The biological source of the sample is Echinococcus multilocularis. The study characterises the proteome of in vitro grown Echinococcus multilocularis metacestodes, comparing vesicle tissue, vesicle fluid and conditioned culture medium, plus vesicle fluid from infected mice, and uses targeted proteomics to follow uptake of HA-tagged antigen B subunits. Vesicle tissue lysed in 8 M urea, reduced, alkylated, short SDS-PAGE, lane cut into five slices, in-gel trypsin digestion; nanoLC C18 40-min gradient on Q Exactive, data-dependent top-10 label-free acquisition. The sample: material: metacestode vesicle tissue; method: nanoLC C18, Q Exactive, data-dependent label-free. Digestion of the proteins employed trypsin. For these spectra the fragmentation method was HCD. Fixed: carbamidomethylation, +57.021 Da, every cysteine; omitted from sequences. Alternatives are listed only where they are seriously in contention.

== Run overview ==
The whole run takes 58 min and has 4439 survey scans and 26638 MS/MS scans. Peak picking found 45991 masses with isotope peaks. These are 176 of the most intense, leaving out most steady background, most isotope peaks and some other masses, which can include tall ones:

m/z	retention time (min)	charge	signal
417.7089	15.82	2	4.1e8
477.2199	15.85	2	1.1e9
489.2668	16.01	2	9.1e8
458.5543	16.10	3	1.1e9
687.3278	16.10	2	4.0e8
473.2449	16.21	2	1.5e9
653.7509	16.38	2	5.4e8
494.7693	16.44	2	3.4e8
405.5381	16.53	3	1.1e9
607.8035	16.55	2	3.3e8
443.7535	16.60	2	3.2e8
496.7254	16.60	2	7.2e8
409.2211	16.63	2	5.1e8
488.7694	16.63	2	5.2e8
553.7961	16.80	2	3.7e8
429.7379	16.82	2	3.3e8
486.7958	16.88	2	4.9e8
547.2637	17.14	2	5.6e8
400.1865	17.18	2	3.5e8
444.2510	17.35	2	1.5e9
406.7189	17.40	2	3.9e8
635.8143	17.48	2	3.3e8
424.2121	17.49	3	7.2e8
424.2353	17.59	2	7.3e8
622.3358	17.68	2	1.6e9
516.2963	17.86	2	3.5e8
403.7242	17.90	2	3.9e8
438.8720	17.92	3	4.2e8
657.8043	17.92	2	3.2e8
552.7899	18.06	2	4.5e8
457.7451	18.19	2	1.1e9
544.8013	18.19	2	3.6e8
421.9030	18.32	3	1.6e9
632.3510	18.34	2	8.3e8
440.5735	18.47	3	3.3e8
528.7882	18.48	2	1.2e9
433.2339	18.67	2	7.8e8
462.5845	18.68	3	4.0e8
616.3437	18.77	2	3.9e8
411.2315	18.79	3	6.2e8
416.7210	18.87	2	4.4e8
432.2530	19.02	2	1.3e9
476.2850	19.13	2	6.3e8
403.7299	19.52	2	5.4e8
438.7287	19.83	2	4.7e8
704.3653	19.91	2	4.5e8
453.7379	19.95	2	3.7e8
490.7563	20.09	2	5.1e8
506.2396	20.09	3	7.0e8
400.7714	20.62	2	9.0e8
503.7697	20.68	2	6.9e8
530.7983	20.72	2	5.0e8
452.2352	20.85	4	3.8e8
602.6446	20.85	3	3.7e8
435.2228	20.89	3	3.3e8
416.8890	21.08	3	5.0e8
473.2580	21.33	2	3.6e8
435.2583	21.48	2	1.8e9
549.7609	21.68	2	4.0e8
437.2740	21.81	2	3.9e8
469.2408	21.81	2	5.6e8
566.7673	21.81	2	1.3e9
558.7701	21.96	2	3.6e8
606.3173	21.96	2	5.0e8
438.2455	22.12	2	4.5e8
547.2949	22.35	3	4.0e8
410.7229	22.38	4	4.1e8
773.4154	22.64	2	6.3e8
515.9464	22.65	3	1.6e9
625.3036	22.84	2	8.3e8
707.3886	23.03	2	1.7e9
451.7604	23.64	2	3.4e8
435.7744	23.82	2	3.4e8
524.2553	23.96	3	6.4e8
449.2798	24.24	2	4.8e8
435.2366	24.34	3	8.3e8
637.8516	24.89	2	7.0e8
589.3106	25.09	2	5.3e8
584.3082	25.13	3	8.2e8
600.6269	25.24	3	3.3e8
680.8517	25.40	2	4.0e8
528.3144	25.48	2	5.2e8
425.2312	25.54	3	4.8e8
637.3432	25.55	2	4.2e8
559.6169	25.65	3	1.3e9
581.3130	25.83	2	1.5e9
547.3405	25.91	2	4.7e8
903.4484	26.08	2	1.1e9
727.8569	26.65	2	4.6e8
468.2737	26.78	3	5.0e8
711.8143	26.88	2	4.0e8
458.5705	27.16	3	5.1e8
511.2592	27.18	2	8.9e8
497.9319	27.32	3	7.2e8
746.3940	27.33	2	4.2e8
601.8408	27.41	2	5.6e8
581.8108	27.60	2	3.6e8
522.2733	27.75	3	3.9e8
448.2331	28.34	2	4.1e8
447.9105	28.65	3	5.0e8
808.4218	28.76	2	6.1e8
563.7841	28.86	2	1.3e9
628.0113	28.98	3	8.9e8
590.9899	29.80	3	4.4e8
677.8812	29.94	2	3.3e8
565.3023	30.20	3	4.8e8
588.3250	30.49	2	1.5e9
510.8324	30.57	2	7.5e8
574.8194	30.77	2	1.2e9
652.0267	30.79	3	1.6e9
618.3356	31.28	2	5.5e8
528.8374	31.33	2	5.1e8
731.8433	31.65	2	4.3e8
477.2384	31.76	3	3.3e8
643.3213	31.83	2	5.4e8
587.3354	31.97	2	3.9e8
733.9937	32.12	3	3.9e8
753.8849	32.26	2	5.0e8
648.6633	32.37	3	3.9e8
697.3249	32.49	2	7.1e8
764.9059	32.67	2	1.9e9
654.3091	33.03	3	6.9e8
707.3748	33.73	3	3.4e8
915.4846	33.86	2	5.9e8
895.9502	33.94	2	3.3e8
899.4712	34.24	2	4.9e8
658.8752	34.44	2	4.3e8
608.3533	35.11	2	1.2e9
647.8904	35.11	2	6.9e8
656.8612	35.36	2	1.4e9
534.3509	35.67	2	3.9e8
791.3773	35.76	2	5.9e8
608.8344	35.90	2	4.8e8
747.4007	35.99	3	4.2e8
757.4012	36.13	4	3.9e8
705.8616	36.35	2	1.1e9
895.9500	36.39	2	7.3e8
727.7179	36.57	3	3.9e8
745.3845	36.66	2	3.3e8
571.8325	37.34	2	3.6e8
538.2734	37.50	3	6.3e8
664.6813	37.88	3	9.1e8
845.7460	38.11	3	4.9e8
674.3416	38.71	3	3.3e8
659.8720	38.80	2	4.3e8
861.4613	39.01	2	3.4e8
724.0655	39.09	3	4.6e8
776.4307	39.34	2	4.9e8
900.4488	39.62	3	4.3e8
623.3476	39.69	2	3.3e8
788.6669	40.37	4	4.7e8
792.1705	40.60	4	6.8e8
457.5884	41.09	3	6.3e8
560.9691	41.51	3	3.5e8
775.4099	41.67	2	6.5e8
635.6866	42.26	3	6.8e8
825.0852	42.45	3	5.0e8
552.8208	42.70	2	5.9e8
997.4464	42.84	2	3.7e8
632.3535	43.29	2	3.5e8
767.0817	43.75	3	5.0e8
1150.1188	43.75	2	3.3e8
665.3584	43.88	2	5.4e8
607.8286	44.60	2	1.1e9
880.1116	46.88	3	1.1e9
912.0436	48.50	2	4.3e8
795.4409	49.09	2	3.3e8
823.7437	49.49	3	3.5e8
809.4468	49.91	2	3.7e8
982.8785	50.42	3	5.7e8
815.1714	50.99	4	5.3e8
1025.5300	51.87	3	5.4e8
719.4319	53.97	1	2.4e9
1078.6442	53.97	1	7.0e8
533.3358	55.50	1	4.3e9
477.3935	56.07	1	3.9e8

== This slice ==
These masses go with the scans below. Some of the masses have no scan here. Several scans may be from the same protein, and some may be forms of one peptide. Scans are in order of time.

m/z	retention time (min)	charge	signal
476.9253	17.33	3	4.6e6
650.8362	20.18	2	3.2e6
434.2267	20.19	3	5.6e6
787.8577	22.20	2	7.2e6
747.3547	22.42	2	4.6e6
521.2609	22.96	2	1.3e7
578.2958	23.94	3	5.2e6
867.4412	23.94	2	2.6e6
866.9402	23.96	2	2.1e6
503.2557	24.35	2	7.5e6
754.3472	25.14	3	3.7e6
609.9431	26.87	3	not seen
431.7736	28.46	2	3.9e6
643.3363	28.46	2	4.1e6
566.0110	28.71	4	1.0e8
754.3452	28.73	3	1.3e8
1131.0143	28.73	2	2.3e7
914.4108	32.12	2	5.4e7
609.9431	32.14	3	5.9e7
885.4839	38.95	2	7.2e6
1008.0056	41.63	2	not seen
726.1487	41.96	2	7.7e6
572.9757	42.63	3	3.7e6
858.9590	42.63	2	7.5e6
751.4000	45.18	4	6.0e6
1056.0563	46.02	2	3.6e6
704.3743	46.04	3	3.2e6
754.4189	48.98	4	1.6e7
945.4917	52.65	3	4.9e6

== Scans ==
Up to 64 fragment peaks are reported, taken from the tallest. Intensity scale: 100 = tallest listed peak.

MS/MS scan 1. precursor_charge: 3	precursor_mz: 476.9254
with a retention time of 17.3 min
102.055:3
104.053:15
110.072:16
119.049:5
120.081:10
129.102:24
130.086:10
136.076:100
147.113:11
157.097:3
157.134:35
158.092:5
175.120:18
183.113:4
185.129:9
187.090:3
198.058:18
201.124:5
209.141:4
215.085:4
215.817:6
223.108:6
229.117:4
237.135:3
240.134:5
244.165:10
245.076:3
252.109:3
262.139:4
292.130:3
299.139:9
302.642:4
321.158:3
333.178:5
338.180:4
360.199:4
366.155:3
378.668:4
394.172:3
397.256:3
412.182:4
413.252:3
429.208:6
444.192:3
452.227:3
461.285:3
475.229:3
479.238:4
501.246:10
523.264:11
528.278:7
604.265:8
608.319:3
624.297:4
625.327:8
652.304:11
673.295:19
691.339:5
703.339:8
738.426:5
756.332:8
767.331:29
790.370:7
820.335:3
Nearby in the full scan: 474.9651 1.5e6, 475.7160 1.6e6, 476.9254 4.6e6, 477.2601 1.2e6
First choice: KGNEVYLNNHLK 0.90
From: Transmembrane 9 superfamily member (EmuJ_000488300, A0A068Y5R1)
Fragment ions:
E immonium	102.055
H immonium	110.072
y1-H2O	129.102
y1-NH3	130.086
Y immonium	136.076
y1	147.113
y3	397.256
b4-NH3	412.182
b4	429.208
int LNNH	479.238
b5	528.278
y5-NH3	608.319
b6	691.339
y6	738.426

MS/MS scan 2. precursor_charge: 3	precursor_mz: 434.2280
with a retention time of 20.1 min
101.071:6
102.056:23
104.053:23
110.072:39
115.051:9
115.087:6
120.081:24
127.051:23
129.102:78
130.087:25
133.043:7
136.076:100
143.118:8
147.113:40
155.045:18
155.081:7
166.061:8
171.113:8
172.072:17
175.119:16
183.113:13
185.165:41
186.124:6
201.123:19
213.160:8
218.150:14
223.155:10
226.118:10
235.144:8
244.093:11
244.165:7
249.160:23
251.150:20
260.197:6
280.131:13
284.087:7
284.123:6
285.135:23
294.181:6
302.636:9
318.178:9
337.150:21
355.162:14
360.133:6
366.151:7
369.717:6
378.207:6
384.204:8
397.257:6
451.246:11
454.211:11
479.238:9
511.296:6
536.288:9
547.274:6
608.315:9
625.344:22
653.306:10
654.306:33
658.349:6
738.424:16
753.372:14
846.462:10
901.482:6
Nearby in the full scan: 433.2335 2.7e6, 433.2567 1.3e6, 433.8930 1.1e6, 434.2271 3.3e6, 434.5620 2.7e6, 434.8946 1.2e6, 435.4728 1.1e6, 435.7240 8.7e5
Relative to scan 1, this peptide measures about 128.09 Da lighter. The peaks in common include that scan's y1, y3 and y6.
First choice: GNEVYLNNHLK 0.99
From: Transmembrane 9 superfamily member (EmuJ_000488300, A0A068Y5R1)
Fragment ions:
E immonium	102.056
H immonium	110.072
y1-H2O	129.102
y1-NH3	130.087
Y immonium	136.076
y1	147.113
b2-NH3	155.045
b2	172.072
y2	260.197
b3-NH3	284.087
int NNH	366.151
y6++	369.717
y3	397.257
y7++	451.246
int LNNH	479.238
y4	511.296
y5-NH3	608.315
y5	625.344
y6	738.424
y7	901.482

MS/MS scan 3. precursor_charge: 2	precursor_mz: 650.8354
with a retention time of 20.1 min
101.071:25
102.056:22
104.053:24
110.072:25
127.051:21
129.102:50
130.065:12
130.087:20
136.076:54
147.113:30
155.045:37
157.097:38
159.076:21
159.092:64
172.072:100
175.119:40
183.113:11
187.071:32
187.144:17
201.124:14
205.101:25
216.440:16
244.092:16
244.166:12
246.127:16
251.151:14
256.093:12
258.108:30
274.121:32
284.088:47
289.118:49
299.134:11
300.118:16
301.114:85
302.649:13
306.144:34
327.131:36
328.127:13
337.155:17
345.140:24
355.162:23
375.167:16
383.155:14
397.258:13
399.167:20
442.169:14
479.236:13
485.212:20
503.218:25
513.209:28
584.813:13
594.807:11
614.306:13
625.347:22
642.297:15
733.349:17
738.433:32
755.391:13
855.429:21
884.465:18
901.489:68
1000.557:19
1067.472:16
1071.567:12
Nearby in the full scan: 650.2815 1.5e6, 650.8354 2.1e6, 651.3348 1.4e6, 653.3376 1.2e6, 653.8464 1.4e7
The same neutral mass as scan 2, in a different charge state and at about the same time. Shared peaks include that scan's b2, y1, y3, y5, y6 and y7.
First choice: GNEVYLNNHLK 0.99
From: Transmembrane 9 superfamily member (EmuJ_000488300, A0A068Y5R1)
Fragment ions:
E immonium	102.056
H immonium	110.072
y1-H2O	129.102
y1-NH3	130.087
Y immonium	136.076
y1	147.113
b2-NH3	155.045
b2	172.072
b3-NH3	284.088
b3	301.114
b4-NH3	383.155
y3	397.258
int LNNH	479.236
y5	625.347
y6	738.433
y7-NH3	884.465
y7	901.489
y8	1000.557

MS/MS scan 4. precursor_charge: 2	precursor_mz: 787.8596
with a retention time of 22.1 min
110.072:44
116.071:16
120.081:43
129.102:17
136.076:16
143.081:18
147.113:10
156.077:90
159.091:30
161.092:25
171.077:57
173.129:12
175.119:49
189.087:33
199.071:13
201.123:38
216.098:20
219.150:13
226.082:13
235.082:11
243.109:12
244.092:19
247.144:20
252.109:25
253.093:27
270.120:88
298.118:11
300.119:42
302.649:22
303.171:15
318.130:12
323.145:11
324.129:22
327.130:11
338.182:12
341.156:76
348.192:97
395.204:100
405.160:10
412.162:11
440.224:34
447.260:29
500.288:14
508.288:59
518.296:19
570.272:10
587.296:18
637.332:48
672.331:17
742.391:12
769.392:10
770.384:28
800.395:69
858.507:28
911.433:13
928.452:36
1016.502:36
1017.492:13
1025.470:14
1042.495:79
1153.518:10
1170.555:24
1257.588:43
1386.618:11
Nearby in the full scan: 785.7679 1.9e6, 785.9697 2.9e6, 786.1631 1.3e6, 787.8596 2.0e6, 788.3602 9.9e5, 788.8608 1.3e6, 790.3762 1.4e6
First choice: STESQNQYEIGYR 0.99
From: Transmembrane 9 superfamily member (EmuJ_000488300, A0A068Y5R1)
Fragment ions:
Y immonium	136.076
a2	161.092
b2-H2O	171.077
y1	175.119
b2	189.087
int SQ	216.098
int QN	243.109
b3-H2O	300.119
b3	318.130
y2	338.182
y3	395.204
b4	405.160
y4	508.288
y5	637.332
y6	800.395
y7-NH3	911.433
y7	928.452
y8-NH3	1025.470
y8	1042.495
y9-NH3	1153.518
y9	1170.555
y10	1257.588
y11	1386.618

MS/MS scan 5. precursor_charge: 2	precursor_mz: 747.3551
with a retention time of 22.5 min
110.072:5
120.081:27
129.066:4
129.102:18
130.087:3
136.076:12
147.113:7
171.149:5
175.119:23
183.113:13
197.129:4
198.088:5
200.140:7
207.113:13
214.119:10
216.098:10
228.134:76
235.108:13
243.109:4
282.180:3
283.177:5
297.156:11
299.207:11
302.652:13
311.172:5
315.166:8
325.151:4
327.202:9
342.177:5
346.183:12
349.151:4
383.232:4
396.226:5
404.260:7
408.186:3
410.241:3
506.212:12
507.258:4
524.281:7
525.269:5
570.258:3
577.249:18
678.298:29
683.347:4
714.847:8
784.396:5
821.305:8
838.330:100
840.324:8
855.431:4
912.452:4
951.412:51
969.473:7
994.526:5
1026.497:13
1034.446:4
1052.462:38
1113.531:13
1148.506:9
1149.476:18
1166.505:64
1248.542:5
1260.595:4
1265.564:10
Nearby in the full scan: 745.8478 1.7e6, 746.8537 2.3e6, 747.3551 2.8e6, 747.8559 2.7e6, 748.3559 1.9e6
First choice: AGVVNTICTACGNR picked at isotope +1 0.99
From: Eukaryotic translation initiation factor 5 (EmuJ_001188400, A0A068XYN2)
Fragment ions:
b2	129.066
y1	175.119
int NT-H2O	198.088
a3	200.140
int VN	214.119
int NT	216.098
b3	228.134
int VNT-H2O	297.156
a4	299.207
int VNT	315.166
b4	327.202
y3	346.183
y4	506.212
b6-H2O	524.281
b6-NH3	525.269
y5	577.249
y6	678.298
y7-NH3	821.305
y7	838.330
y8	951.412
b10-H2O	969.473
y9-H2O	1034.446
y9	1052.462
y10-NH3	1149.476
y10	1166.505
y11-NH3	1248.542
y11	1265.564

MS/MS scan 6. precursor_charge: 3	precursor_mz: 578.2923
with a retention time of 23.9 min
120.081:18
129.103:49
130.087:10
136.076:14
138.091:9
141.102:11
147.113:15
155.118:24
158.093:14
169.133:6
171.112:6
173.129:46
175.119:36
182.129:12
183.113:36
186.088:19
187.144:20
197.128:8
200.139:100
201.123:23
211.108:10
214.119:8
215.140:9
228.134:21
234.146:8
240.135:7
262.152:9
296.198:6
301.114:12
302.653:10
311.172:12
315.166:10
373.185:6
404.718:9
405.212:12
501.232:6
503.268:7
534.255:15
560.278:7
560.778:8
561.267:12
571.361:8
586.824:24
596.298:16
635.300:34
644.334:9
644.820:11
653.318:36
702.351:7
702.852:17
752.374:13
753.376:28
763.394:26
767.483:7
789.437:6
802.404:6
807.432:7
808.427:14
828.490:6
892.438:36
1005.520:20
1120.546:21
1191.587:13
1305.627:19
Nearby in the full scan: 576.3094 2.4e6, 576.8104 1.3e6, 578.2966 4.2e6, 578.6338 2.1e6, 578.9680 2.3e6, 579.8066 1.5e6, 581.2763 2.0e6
First choice: NLTVNADIEKTETER 0.90
From: Eukaryotic translation initiation factor 5 (EmuJ_001188400, A0A068XYN2)
Fragment ions:
y1-NH3	158.093
int TV-CO	173.129
y1	175.119
int TV-H2O	183.113
int NA	186.088
int LT-CO	187.144
int LT-H2O	197.128
a2	200.139
int TV	201.123
b2-NH3	211.108
int VN	214.119
int LT	215.140
b2	228.134
int NAD	301.114
b3-H2O	311.172
int TVN	315.166
y3	405.212
y8++	503.268
y4	534.255
y9++	560.778
y10++	596.298
y5	635.300
y11++	653.318
y12++	702.852
y13++	753.376
y6	763.394
y7	892.438
y8	1005.520
y9	1120.546
y10	1191.587
y11	1305.627

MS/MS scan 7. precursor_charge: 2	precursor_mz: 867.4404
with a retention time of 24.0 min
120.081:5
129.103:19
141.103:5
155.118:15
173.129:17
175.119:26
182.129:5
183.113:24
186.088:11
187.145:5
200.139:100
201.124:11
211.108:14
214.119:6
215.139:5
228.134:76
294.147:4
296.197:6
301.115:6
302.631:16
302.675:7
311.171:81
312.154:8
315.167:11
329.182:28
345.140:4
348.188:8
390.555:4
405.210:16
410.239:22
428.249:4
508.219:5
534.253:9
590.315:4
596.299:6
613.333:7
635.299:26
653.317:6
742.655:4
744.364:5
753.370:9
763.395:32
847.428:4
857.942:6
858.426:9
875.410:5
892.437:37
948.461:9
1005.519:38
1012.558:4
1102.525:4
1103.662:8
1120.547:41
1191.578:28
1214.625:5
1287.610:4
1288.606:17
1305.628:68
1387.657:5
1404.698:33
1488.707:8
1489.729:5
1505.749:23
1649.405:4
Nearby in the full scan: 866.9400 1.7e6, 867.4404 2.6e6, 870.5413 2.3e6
First choice: NLTVNADIEKTETER picked at isotope +1 0.99
From: Eukaryotic translation initiation factor 5 (EmuJ_001188400, A0A068XYN2)
Fragment ions:
int TV-CO	173.129
y1	175.119
int TV-H2O	183.113
int NA	186.088
int LT-CO	187.145
a2	200.139
int TV	201.124
b2-NH3	211.108
int VN	214.119
int LT	215.139
b2	228.134
int NAD	301.115
b3-H2O	311.171
b3-NH3	312.154
int TVN	315.167
b3	329.182
y3	405.210
b4-H2O	410.239
b4	428.249
y4	534.253
y10++	596.299
b6	613.333
y5	635.299
y11++	653.317
y13-H2O++	744.364
y13++	753.370
y6	763.395
precursor-H2O++	857.942
precursor-NH3++	858.426
y7-NH3	875.410
y7	892.437
y8	1005.519
y9-H2O	1102.525
y9	1120.547
y10	1191.578
y11-H2O	1287.610
y11-NH3	1288.606
y11	1305.628
y12-NH3	1387.657
y12	1404.698
y13-NH3	1488.707
y13	1505.749

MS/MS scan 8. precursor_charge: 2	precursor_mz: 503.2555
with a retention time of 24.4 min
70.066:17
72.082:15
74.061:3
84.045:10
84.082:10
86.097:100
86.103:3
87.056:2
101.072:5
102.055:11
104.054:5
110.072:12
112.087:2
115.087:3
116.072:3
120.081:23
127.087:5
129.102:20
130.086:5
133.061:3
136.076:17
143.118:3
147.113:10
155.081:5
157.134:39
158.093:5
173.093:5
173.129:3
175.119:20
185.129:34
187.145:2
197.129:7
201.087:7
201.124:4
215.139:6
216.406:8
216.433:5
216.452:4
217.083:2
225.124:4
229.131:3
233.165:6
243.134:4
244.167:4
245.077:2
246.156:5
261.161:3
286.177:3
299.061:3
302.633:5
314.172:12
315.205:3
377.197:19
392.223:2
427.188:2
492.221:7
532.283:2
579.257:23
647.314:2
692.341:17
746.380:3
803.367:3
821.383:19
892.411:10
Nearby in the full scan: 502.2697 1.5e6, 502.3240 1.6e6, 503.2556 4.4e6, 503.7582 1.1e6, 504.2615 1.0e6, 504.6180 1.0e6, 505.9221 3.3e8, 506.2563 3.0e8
First choice: LAELSDMAR 0.99
From: Eukaryotic translation initiation factor 5 (EmuJ_001188400, A0A068XYN2)
Fragment ions:
E-H2O immonium	84.045
L/I immonium	86.097
E immonium	102.055
M immonium	104.054
R-NH3 immonium	112.087
a2	157.134
y1-NH3	158.093
int AE-CO	173.093
int LS-CO	173.129
y1	175.119
b2	185.129
int AE	201.087
int LS	201.124
int EL-CO	215.139
int EL-H2O	225.124
y2-NH3	229.131
int EL	243.134
y2	246.156
a3	286.177
b3	314.172
y3	377.197
y4	492.221
y5	579.257
y6	692.341
y7-H2O	803.367
y7	821.383

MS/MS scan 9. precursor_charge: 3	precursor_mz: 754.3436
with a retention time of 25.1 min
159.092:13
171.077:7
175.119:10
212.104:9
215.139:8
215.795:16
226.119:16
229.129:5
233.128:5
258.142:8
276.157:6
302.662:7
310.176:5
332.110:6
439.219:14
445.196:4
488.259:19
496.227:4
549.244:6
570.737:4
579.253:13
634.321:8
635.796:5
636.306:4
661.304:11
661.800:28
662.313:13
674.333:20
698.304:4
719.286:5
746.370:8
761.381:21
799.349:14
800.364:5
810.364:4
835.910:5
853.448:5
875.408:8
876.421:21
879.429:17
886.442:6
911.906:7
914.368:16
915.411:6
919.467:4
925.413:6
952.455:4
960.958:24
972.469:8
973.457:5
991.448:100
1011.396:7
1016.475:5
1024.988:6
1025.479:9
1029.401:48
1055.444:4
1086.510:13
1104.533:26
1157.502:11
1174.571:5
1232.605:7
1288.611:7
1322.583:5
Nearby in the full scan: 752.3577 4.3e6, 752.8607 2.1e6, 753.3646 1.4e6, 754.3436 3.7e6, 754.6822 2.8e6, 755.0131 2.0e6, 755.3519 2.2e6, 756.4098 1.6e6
First choice: YNRDLVDDIKDDTSGDYEK 0.99
From: Annexin (EmuJ_000041200, A0A087VWP5)
Fragment ions:
y2-H2O	258.142
y2	276.157
int DDT	332.110
y3	439.219
b8++	496.227
b4	549.244
y10-NH3++	570.737
y10++	579.253
y11++	635.796
b5	662.313
b11++	674.333
y6	698.304
b6	761.381
y7	799.349
y14++	800.364
b7	876.421
b16++	911.906
y8	914.368
b8	991.448
y9-H2O	1011.396
y9	1029.401
b9-H2O	1086.510
b9	1104.533
y10	1157.502
b10	1232.605
Likely also present: GGPQYSRPAPYGGPNSWGQQR (3+), giving y1 175.119, b3 212.104, y4 488.259, y7 875.408, y8 972.469, b11 1174.571, b13 1288.611

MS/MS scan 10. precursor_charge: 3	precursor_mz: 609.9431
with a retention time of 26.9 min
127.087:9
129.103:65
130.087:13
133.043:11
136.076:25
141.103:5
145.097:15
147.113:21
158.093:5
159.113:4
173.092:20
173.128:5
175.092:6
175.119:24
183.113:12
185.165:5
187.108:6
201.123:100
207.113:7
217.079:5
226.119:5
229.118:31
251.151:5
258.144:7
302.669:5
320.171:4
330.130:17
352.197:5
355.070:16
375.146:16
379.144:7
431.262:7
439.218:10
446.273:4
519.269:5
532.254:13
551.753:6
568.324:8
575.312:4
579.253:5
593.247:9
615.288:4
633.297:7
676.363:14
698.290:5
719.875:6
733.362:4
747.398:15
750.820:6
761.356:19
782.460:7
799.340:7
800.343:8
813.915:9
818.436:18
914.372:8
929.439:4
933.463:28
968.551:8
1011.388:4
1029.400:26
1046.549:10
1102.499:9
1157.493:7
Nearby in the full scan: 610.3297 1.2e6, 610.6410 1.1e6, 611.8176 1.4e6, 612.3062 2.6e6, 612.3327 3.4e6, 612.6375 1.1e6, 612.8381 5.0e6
Compared with scan 9, the neutral mass is about 433.20 Da lighter. Recurring here: scan 9's y3, y7, y8, y9, y10 and y10++. Moved by the same mass: scan 9's b5 to 229.118 (b2 here).
First choice: DLVDDIKDDTSGDYEK 0.99
From: Annexin (EmuJ_000041200, A0A087VWP5)
Fragment ions:
y1-H2O	129.103
y1-NH3	130.087
Y immonium	136.076
y1	147.113
a2	201.123
b2	229.118
y2-H2O	258.144
int VDD	330.130
y3	439.218
y10++	579.253
y13++	750.820
y7	799.340
y8	914.372
y9-H2O	1011.388
y9	1029.400
y10	1157.493
Likely also present: TAIDAATEAISR (2+), giving b2 173.092, y1 175.119, y4 446.273, y5 575.312, y6 676.363, y7 747.398, y8 818.436, y9 933.463, y10 1046.549

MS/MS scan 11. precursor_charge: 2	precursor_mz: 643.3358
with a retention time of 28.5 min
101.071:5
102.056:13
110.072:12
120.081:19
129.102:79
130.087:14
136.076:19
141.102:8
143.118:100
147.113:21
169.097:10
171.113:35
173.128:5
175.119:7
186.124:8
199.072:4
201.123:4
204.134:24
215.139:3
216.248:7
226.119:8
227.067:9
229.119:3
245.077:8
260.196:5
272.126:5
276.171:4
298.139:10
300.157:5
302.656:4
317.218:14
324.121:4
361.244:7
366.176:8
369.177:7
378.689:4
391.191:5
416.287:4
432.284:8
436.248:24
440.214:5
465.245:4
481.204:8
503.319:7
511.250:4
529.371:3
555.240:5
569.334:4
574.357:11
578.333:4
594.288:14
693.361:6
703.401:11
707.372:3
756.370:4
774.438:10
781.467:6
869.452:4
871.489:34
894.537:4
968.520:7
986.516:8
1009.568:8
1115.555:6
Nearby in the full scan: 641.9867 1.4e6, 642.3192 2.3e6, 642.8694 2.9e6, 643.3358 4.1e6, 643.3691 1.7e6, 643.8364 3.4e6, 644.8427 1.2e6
First choice: GIEDPAEAAATLK 0.99
From: Tubulin polymerization promoting protein family (EmuJ_000096900, A0A087VY44)
Fragment ions:
E immonium	102.056
y1-H2O	129.102
y1-NH3	130.087
int PA-CO	141.102
a2	143.118
y1	147.113
int PA	169.097
b2	171.113
int TL	215.139
int ED-H2O	227.067
int ED	245.077
y2	260.196
int AEA	272.126
int PAE	298.139
b3	300.157
y3	361.244
int PAEA	369.177
y4	432.284
y9++	436.248
int PAEAA	440.214
y5	503.319
int PAEAAA	511.250
y6	574.357
y7	703.401
y8	774.438
y9	871.489
y10	986.516
y11	1115.555
Likely also present: FKDLHDIVLGK (2+), giving y2 204.134, b2 276.171, y3 317.218, y4 416.287, y5 529.371, b6 756.370, b7 869.452, y8 894.537, b8 968.520, y9 1009.568

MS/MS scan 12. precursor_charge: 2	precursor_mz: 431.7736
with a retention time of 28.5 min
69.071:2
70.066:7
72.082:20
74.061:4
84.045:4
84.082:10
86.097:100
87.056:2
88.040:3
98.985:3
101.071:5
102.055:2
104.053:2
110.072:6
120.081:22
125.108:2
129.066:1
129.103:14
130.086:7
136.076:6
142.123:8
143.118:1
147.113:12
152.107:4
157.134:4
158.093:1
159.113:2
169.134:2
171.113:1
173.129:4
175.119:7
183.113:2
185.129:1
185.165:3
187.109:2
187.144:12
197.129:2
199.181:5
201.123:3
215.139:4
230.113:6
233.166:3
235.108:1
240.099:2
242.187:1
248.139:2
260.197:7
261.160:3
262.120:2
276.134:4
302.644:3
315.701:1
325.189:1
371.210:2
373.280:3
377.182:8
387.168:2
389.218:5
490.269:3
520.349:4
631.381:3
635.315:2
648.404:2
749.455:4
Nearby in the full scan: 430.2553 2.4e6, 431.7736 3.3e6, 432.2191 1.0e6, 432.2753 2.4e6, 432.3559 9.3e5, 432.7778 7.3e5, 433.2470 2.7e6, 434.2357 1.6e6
First choice: LTQFIIK 0.99
From: Eukaryotic translation initiation factor 5 (EmuJ_001188400, A0A068XYN2)
Fragment ions:
T immonium	74.061
Q-NH3 immonium	84.045
K-NH3 immonium	84.082
L/I immonium	86.097
Q immonium	101.071
F immonium	120.081
y1-H2O	129.103
y1-NH3	130.086
y1	147.113
a2	187.144
b2-H2O	197.129
b2	215.139
int TQ	230.113
int FI-CO	233.166
y2-H2O	242.187
int QF-CO	248.139
y2	260.197
int FI	261.160
int QF	276.134
b3-H2O	325.189
y3	373.280
int TQF	377.182
int QFI	389.218
b4	490.269
y4	520.349
y5-NH3	631.381
y5	648.404
y6	749.455

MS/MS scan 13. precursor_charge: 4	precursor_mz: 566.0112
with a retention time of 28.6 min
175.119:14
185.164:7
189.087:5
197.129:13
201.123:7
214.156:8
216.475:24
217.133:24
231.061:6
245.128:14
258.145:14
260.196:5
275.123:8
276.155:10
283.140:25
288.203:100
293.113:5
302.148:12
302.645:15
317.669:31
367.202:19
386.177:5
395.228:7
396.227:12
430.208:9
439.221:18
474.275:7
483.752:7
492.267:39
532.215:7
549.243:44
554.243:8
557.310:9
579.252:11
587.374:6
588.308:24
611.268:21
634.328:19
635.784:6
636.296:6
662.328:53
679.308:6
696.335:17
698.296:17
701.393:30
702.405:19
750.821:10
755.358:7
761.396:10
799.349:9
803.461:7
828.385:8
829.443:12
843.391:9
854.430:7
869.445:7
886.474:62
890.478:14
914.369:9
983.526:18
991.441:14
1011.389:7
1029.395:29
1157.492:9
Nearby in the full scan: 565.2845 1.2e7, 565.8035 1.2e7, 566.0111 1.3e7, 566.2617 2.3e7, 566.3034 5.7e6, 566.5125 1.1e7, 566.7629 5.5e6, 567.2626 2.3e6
Same neutral mass as scan 9, in a different charge state, but 3 min later. Shared peaks include that scan's y3, y6, y7, y8, y9, y10, y10++ and y11++.
First choice: YNRDLVDDIKDDTSGDYEK 0.99
From: Annexin (EmuJ_000041200, A0A087VWP5)
Fragment ions:
y2-H2O	258.145
b4++	275.123
y2	276.155
int NRD	386.177
b7-NH3++	430.208
y3	439.221
b4-NH3	532.215
b4	549.243
y4	554.243
y10++	579.252
y5	611.268
a5	634.328
y11++	635.784
b5	662.328
y6	698.296
y13++	750.821
b6	761.396
y7	799.349
y8	914.369
b8	991.441
y9-H2O	1011.389
y9	1029.395
y10	1157.492
Likely also present: FPGQLNADLR (2+), giving y1 175.119, b2 245.128, y2 288.203, b3 302.148, y5 588.308, y6 701.393, y8 886.474, y9 983.526

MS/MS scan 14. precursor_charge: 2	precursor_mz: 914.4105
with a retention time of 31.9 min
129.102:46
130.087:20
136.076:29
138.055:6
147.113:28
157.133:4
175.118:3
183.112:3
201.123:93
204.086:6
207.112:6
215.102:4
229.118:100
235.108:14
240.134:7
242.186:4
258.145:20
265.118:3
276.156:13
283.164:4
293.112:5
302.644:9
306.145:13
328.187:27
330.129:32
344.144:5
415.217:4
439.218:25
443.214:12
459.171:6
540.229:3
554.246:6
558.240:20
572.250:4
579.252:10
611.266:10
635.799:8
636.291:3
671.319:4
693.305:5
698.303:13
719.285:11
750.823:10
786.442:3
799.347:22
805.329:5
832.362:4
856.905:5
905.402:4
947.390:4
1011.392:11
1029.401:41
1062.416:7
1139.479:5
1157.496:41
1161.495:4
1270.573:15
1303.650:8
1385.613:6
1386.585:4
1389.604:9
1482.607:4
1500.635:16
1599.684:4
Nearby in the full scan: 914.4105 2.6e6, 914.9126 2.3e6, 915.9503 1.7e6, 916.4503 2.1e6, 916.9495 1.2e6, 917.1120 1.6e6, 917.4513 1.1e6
Same neutral mass as scan 10, at another charge, but 5 min later. The peaks in common include scan 10's b2, y1, y3, y7, y9, y10, y10++ and y13++.
First choice: DLVDDIKDDTSGDYEK 0.99
From: Annexin (EmuJ_000041200, A0A087VWP5)
Fragment ions:
y1-H2O	129.102
y1-NH3	130.087
Y immonium	136.076
y1	147.113
a2	201.123
int VD	215.102
b2	229.118
int IK	242.186
y2-H2O	258.145
int YE-CO	265.118
y2	276.156
int YE	293.112
b3	328.187
int VDD	330.129
int DDI	344.144
a4	415.217
y3	439.218
b4	443.214
b5-H2O	540.229
y4	554.246
b5	558.240
y10++	579.252
y5	611.266
y11++	635.799
b6	671.319
y12++	693.305
y6	698.303
y13++	750.823
y7	799.347
y15++	856.905
precursor-H2O++	905.402
y9-H2O	1011.392
y9	1029.401
y10-H2O	1139.479
y10	1157.496
y11	1270.573
y12	1385.613
b13	1389.604
y13	1500.635

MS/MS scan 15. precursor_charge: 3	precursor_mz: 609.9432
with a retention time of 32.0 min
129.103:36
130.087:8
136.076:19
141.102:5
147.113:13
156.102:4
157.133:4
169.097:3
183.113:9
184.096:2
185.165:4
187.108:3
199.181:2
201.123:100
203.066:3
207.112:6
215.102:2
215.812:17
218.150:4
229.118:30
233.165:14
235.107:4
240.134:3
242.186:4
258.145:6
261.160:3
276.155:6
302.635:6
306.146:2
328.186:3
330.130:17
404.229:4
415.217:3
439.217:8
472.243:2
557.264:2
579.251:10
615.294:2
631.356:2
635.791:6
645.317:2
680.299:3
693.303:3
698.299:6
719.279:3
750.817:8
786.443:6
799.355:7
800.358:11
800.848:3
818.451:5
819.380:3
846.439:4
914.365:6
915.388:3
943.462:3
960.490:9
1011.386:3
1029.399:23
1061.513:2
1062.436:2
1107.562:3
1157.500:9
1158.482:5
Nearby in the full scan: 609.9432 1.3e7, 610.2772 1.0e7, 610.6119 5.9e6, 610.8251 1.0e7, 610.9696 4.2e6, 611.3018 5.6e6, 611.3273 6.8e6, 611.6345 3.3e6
Same precursor as scan 10, but 5 min later. The peaks in common include that scan's y1, y3, y7, y8, y9, y10, y10++ and y13++.
First choice: DLVDDIKDDTSGDYEK 0.99
From: Annexin (EmuJ_000041200, A0A087VWP5)
Fragment ions:
y1-H2O	129.103
y1-NH3	130.087
Y immonium	136.076
y1	147.113
int VD-CO	187.108
a2	201.123
int VD	215.102
b2	229.118
int IK	242.186
y2-H2O	258.145
y2	276.155
b3	328.186
int VDD	330.130
y3	439.217
int DDIK	472.243
y10++	579.251
y11++	635.791
y6-H2O	680.299
y12++	693.303
y6	698.299
y13++	750.817
y7	799.355
y14++	800.358
y8	914.365
y9-H2O	1011.386
y9	1029.399
y10	1157.500
Likely also present: IFNTNNLWAK (2+), giving y2 218.150, b2 261.160, y3 404.229, y5 631.356, y8 960.490, y9 1107.562

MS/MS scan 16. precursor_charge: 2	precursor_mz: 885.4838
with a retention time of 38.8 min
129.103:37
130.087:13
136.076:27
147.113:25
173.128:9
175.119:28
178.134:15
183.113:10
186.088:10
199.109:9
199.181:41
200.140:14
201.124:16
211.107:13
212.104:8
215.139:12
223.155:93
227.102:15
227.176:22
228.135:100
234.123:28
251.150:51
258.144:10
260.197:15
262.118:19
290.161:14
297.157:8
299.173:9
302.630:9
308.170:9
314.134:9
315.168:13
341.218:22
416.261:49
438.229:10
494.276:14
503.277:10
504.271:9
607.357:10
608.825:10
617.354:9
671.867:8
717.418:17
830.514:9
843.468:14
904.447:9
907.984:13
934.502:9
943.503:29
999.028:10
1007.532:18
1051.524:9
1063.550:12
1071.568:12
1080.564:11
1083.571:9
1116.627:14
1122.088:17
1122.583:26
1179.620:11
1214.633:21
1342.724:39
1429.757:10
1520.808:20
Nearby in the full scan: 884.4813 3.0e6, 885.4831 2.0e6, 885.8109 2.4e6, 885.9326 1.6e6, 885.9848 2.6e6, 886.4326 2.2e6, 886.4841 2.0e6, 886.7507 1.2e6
First choice: INLSPESAQLTLNELK 0.99
From: Ubiquitin thioesterase OTU (EmuJ_000825650, A0A068Y7A6)
Fragment ions:
y1-H2O	129.103
y1-NH3	130.087
y1	147.113
a2	200.140
b2-NH3	211.107
b2	228.135
y2	260.197
int NLS-H2O	297.157
int SPE	314.134
int NLS	315.168
b3	341.218
y12++	671.867
y6	717.418
y10	1116.627
y12	1342.724
y13	1429.757

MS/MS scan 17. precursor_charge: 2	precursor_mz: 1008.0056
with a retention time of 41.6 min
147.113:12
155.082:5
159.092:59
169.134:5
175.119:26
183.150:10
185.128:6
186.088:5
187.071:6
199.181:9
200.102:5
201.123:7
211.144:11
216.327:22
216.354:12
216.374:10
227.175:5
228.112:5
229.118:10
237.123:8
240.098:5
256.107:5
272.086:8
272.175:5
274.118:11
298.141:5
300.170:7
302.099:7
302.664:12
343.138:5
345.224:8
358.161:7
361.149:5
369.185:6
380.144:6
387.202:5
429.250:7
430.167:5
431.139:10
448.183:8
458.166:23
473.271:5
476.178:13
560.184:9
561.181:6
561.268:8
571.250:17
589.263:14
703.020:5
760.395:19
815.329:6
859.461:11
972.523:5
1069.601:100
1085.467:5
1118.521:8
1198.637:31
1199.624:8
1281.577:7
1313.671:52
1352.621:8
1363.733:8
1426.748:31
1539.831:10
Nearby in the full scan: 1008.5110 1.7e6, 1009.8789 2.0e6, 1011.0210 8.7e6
First choice: DSSWLIDEPIVTNAEAVR 0.99
From: Ubiquitin thioesterase OTU (EmuJ_000825650, A0A068Y7A6)
Fragment ions:
W immonium	159.092
y1	175.119
int PI-CO	183.150
int NA	186.088
int LI-CO	199.181
int VT	201.123
int PI	211.144
int LI	227.175
int ID	229.118
int SW-H2O	256.107
b3-H2O	272.086
int WL-CO	272.175
int SW	274.118
int WL	300.170
int SSW-H2O	343.138
y3	345.224
int IDE	358.161
int SSW	361.149
int SWL	387.202
a4	448.183
b4-H2O	458.166
b4	476.178
a5	561.268
b5-H2O	571.250
b5	589.263
y7	760.395
y8	859.461
y10	1069.601
y11	1198.637
y12	1313.671
y13	1426.748
y14	1539.831

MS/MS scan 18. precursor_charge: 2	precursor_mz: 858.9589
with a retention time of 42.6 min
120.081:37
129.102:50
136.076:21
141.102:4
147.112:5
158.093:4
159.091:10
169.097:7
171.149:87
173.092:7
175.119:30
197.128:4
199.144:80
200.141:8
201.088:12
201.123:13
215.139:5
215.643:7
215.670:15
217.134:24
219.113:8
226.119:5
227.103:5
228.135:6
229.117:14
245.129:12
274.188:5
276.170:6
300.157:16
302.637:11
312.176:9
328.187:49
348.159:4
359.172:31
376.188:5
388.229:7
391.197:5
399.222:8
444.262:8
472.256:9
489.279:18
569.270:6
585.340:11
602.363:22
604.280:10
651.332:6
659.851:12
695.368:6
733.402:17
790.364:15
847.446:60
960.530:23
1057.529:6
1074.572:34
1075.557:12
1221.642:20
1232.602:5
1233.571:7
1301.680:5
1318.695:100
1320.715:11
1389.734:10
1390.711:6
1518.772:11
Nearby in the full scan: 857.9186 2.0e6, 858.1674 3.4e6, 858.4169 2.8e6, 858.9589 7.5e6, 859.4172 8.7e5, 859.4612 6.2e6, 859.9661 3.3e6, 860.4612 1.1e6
First choice: VVEAPFNINMLTNVR 0.99
From: Transmembrane 9 superfamily member (EmuJ_000488300, A0A068Y5R1)
Fragment ions:
F immonium	120.081
int AP-CO	141.102
y1-NH3	158.093
int AP	169.097
a2	171.149
int EA-CO	173.092
y1	175.119
int LT-H2O	197.128
b2	199.144
int NI-CO	200.141
int EA	201.088
int VE-CO	201.123
int LT	215.139
int PF-CO	217.134
int NI	228.135
int VE	229.117
int PF	245.129
y2	274.188
int VEA	300.157
b3	328.187
int PFN	359.172
y3	388.229
b4	399.222
y4-NH3	472.256
y4	489.279
y5-NH3	585.340
y5	602.363
y11-NH3++	651.332
y11++	659.851
y12++	695.368
y6	733.402
y7	847.446
y8	960.530
y9	1074.572
y10	1221.642
y11	1318.695
y12	1389.734
y13	1518.772

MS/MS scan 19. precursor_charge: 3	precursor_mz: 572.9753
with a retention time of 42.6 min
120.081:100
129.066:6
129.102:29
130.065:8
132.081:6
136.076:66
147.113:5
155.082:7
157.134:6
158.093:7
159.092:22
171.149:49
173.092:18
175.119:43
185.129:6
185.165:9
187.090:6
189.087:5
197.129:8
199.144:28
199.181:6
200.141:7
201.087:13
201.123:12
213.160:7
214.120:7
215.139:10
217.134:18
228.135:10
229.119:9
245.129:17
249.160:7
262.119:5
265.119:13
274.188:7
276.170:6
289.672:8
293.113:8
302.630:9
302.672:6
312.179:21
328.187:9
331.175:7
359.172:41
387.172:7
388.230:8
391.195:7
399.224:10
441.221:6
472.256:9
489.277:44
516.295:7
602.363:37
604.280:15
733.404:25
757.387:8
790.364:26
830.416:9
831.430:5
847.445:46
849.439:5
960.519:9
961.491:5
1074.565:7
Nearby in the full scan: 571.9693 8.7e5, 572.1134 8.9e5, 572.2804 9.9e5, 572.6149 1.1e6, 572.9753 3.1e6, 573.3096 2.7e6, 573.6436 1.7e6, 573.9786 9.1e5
Same neutral mass as scan 18, at another charge and at about the same time. Recurring here: that scan's y1, y2, y3, y4, y5, y6, y7 and y9.
First choice: VVEAPFNINMLTNVR 0.99
From: Transmembrane 9 superfamily member (EmuJ_000488300, A0A068Y5R1)
Fragment ions:
F immonium	120.081
y1-NH3	158.093
a2	171.149
int EA-CO	173.092
y1	175.119
int LT-H2O	197.129
b2	199.144
int NI-CO	200.141
int EA	201.087
int VE-CO	201.123
int NV	214.120
int LT	215.139
int PF-CO	217.134
int NI	228.135
int VE	229.119
int PF	245.129
int FN	262.119
y2	274.188
b3	328.187
int PFN	359.172
y3	388.230
b4	399.224
y4-NH3	472.256
y4	489.277
y5	602.363
y6	733.404
b7	757.387
y7-NH3	830.416
y7	847.445
y9	1074.565

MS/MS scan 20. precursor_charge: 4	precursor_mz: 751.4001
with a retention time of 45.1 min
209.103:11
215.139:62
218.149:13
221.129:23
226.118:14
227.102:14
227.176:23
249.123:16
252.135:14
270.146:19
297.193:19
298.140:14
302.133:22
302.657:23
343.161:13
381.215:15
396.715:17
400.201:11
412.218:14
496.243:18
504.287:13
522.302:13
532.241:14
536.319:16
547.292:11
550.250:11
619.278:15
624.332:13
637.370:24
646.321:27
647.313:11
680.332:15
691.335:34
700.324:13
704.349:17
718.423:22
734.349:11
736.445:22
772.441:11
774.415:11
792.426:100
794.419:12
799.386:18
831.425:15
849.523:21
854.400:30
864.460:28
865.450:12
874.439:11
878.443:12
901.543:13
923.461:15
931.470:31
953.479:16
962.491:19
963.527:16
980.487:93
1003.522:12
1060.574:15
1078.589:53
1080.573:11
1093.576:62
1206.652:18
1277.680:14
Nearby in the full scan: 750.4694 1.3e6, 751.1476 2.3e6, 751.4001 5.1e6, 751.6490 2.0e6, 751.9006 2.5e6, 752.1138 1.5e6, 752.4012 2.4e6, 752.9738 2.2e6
First choice: TLIAHTVLNDPATFTEAILGMPAKDYAK picked at isotope +1 0.99
From: Ubiquitin thioesterase OTU (EmuJ_000825650, A0A068Y7A6)
Fragment ions:
int AH	209.103
b2	215.139
y2	218.149
int TF-CO	221.129
int LI	227.176
int TF	249.123
int PAT-H2O	252.135
int PAT	270.146
int PAK	297.193
int TEA	302.133
int LND	343.161
y3	381.215
y7++	396.715
int PAKD	412.218
y4	496.243
b5	536.319
y10++	547.292
y5	624.332
b6	637.370
int PAKDYA	646.321
y19+++	680.332
b7-H2O	718.423
b7	736.445
y7-H2O	774.415
y7	792.426
b8	849.523
y16++	878.443
y8	923.461
y18-H2O++	953.479
y18++	962.491
y9	980.487
b10-H2O	1060.574
b10	1078.589
y10	1093.576
y11	1206.652
y12	1277.680

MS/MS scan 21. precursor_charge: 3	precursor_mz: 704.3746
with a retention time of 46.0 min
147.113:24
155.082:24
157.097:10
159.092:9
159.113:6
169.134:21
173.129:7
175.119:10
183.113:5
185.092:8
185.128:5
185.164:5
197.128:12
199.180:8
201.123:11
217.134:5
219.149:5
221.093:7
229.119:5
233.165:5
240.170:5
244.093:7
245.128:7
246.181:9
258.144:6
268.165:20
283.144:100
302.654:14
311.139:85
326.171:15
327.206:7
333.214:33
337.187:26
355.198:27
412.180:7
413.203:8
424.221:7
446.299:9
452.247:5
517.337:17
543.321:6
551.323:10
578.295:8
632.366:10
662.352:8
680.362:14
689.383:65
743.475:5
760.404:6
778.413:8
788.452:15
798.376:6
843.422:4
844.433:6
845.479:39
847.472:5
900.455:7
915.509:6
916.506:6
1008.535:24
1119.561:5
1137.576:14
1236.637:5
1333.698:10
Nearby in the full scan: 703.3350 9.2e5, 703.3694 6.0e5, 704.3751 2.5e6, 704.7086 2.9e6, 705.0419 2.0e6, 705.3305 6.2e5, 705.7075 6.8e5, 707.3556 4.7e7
First choice: FYIPGLSPVEYGVGDAISVK 0.99
From: Transmembrane 9 superfamily member (EmuJ_000488300, A0A068Y5R1)
Fragment ions:
y1	147.113
int PG	155.082
int GV	157.097
int PV-CO	169.134
int LS-CO	173.129
int LS-H2O	183.113
int SP	185.092
int AI	185.128
int PV	197.128
int LS	201.123
int YG	221.093
int VE	229.119
int GDA	244.093
y2	246.181
int GLS	258.144
int IPG	268.165
a2	283.144
b2	311.139
int PVE	326.171
y3	333.214
int PGLS	355.198
int SPVE	413.203
b3	424.221
y4	446.299
int PGLSP	452.247
y5	517.337
int PGLSPV	551.323
b5	578.295
y6	632.366
y7	689.383
b7-H2O	760.404
b7	778.413
y8	788.452
y9	845.479
y10	1008.535
y11-H2O	1119.561
y11	1137.576
y12	1236.637
y13	1333.698

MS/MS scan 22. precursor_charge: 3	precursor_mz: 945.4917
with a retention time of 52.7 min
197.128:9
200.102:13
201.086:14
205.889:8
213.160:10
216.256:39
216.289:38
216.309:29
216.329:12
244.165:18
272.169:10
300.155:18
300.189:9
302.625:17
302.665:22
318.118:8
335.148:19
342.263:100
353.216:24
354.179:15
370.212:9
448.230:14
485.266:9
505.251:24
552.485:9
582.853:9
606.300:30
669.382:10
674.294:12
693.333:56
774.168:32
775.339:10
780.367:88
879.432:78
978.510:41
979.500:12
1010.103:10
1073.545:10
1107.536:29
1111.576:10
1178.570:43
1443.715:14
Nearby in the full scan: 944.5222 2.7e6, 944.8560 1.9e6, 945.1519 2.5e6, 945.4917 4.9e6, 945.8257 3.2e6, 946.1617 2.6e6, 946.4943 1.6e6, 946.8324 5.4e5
First choice: GQSVLALTGASTLEDLVAEVVSSTGICR picked at isotope +1 0.90
From: Ubiquitin thioesterase OTU (EmuJ_000825650, A0A068Y7A6)
Fragment ions:
int AE	201.086
int VL	213.160
int VAE	300.155
int SVL	300.189
y2-NH3	318.118
y2	335.148
b4-H2O	354.179
y3	448.230
b5	485.266
y4	505.251
y5	606.300
b7	669.382
y6	693.333
y7	780.367
y8	879.432
y9	978.510
y10	1107.536
y11	1178.570
b15	1443.715

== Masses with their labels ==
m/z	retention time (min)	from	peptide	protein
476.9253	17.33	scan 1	KGNEVYLNNHLK	Transmembrane 9 superfamily member (A0A068Y5R1)
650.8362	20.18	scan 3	GNEVYLNNHLK	Transmembrane 9 superfamily member (A0A068Y5R1)
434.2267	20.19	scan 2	GNEVYLNNHLK	Transmembrane 9 superfamily member (A0A068Y5R1)
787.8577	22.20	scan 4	STESQNQYEIGYR	Transmembrane 9 superfamily member (A0A068Y5R1)
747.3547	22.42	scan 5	AGVVNTICTACGNR picked at isotope +1	Eukaryotic translation initiation factor 5 (A0A068XYN2)
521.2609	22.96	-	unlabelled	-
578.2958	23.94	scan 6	NLTVNADIEKTETER	Eukaryotic translation initiation factor 5 (A0A068XYN2)
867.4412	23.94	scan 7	NLTVNADIEKTETER picked at isotope +1	Eukaryotic translation initiation factor 5 (A0A068XYN2)
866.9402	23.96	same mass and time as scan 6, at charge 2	NLTVNADIEKTETER	Eukaryotic translation initiation factor 5 (A0A068XYN2)
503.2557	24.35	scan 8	LAELSDMAR	Eukaryotic translation initiation factor 5 (A0A068XYN2)
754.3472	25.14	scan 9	YNRDLVDDIKDDTSGDYEK	Annexin (A0A087VWP5)
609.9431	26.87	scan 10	DLVDDIKDDTSGDYEK	Annexin (A0A087VWP5)
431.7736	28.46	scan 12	LTQFIIK	Eukaryotic translation initiation factor 5 (A0A068XYN2)
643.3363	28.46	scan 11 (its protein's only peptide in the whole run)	GIEDPAEAAATLK	Tubulin polymerization promoting protein family (A0A087VY44) (rests on one peptide)
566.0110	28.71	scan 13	YNRDLVDDIKDDTSGDYEK	Annexin (A0A087VWP5)
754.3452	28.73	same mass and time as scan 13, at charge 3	YNRDLVDDIKDDTSGDYEK	Annexin (A0A087VWP5)
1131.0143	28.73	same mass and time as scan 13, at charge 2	YNRDLVDDIKDDTSGDYEK	Annexin (A0A087VWP5)
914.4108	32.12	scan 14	DLVDDIKDDTSGDYEK	Annexin (A0A087VWP5)
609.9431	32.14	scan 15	DLVDDIKDDTSGDYEK	Annexin (A0A087VWP5)
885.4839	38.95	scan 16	INLSPESAQLTLNELK	Ubiquitin thioesterase OTU (A0A068Y7A6)
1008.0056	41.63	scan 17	DSSWLIDEPIVTNAEAVR	Ubiquitin thioesterase OTU (A0A068Y7A6)
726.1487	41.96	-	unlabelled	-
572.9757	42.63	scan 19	VVEAPFNINMLTNVR	Transmembrane 9 superfamily member (A0A068Y5R1)
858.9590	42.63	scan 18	VVEAPFNINMLTNVR	Transmembrane 9 superfamily member (A0A068Y5R1)
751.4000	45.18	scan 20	TLIAHTVLNDPATFTEAILGMPAKDYAK picked at isotope +1	Ubiquitin thioesterase OTU (A0A068Y7A6)
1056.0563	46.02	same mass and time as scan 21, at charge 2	FYIPGLSPVEYGVGDAISVK	Transmembrane 9 superfamily member (A0A068Y5R1)
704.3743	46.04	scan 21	FYIPGLSPVEYGVGDAISVK	Transmembrane 9 superfamily member (A0A068Y5R1)
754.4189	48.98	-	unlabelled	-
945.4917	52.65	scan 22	GQSVLALTGASTLEDLVAEVVSSTGICR picked at isotope +1	Ubiquitin thioesterase OTU (A0A068Y7A6)

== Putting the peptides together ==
- Scans 1, 2, 3, 4, 18, 19 and 21: 5 peptides of Transmembrane 9 superfamily member (EmuJ_000488300, A0A068Y5R1). These scans cover residues 43-62, 106-120, 162-174 and 179-190 of its 641 residues.
- Scans 5, 6, 7, 8 and 12: 4 peptides of Eukaryotic translation initiation factor 5 (EmuJ_001188400, A0A068XYN2). These scans cover residues 115-128, 137-143 and 210-233 of its 441 residues.
- Scans 9, 10, 13, 14 and 15: 2 peptides of Annexin (EmuJ_000041200, A0A087VWP5). These scans cover residues 321-339 of its 348 residues.
- Scans 16, 17, 20 and 22: 4 peptides of Ubiquitin thioesterase OTU (EmuJ_000825650, A0A068Y7A6). These scans cover residues 32-59, 73-88, 141-158 and 162-189 of its 328 residues.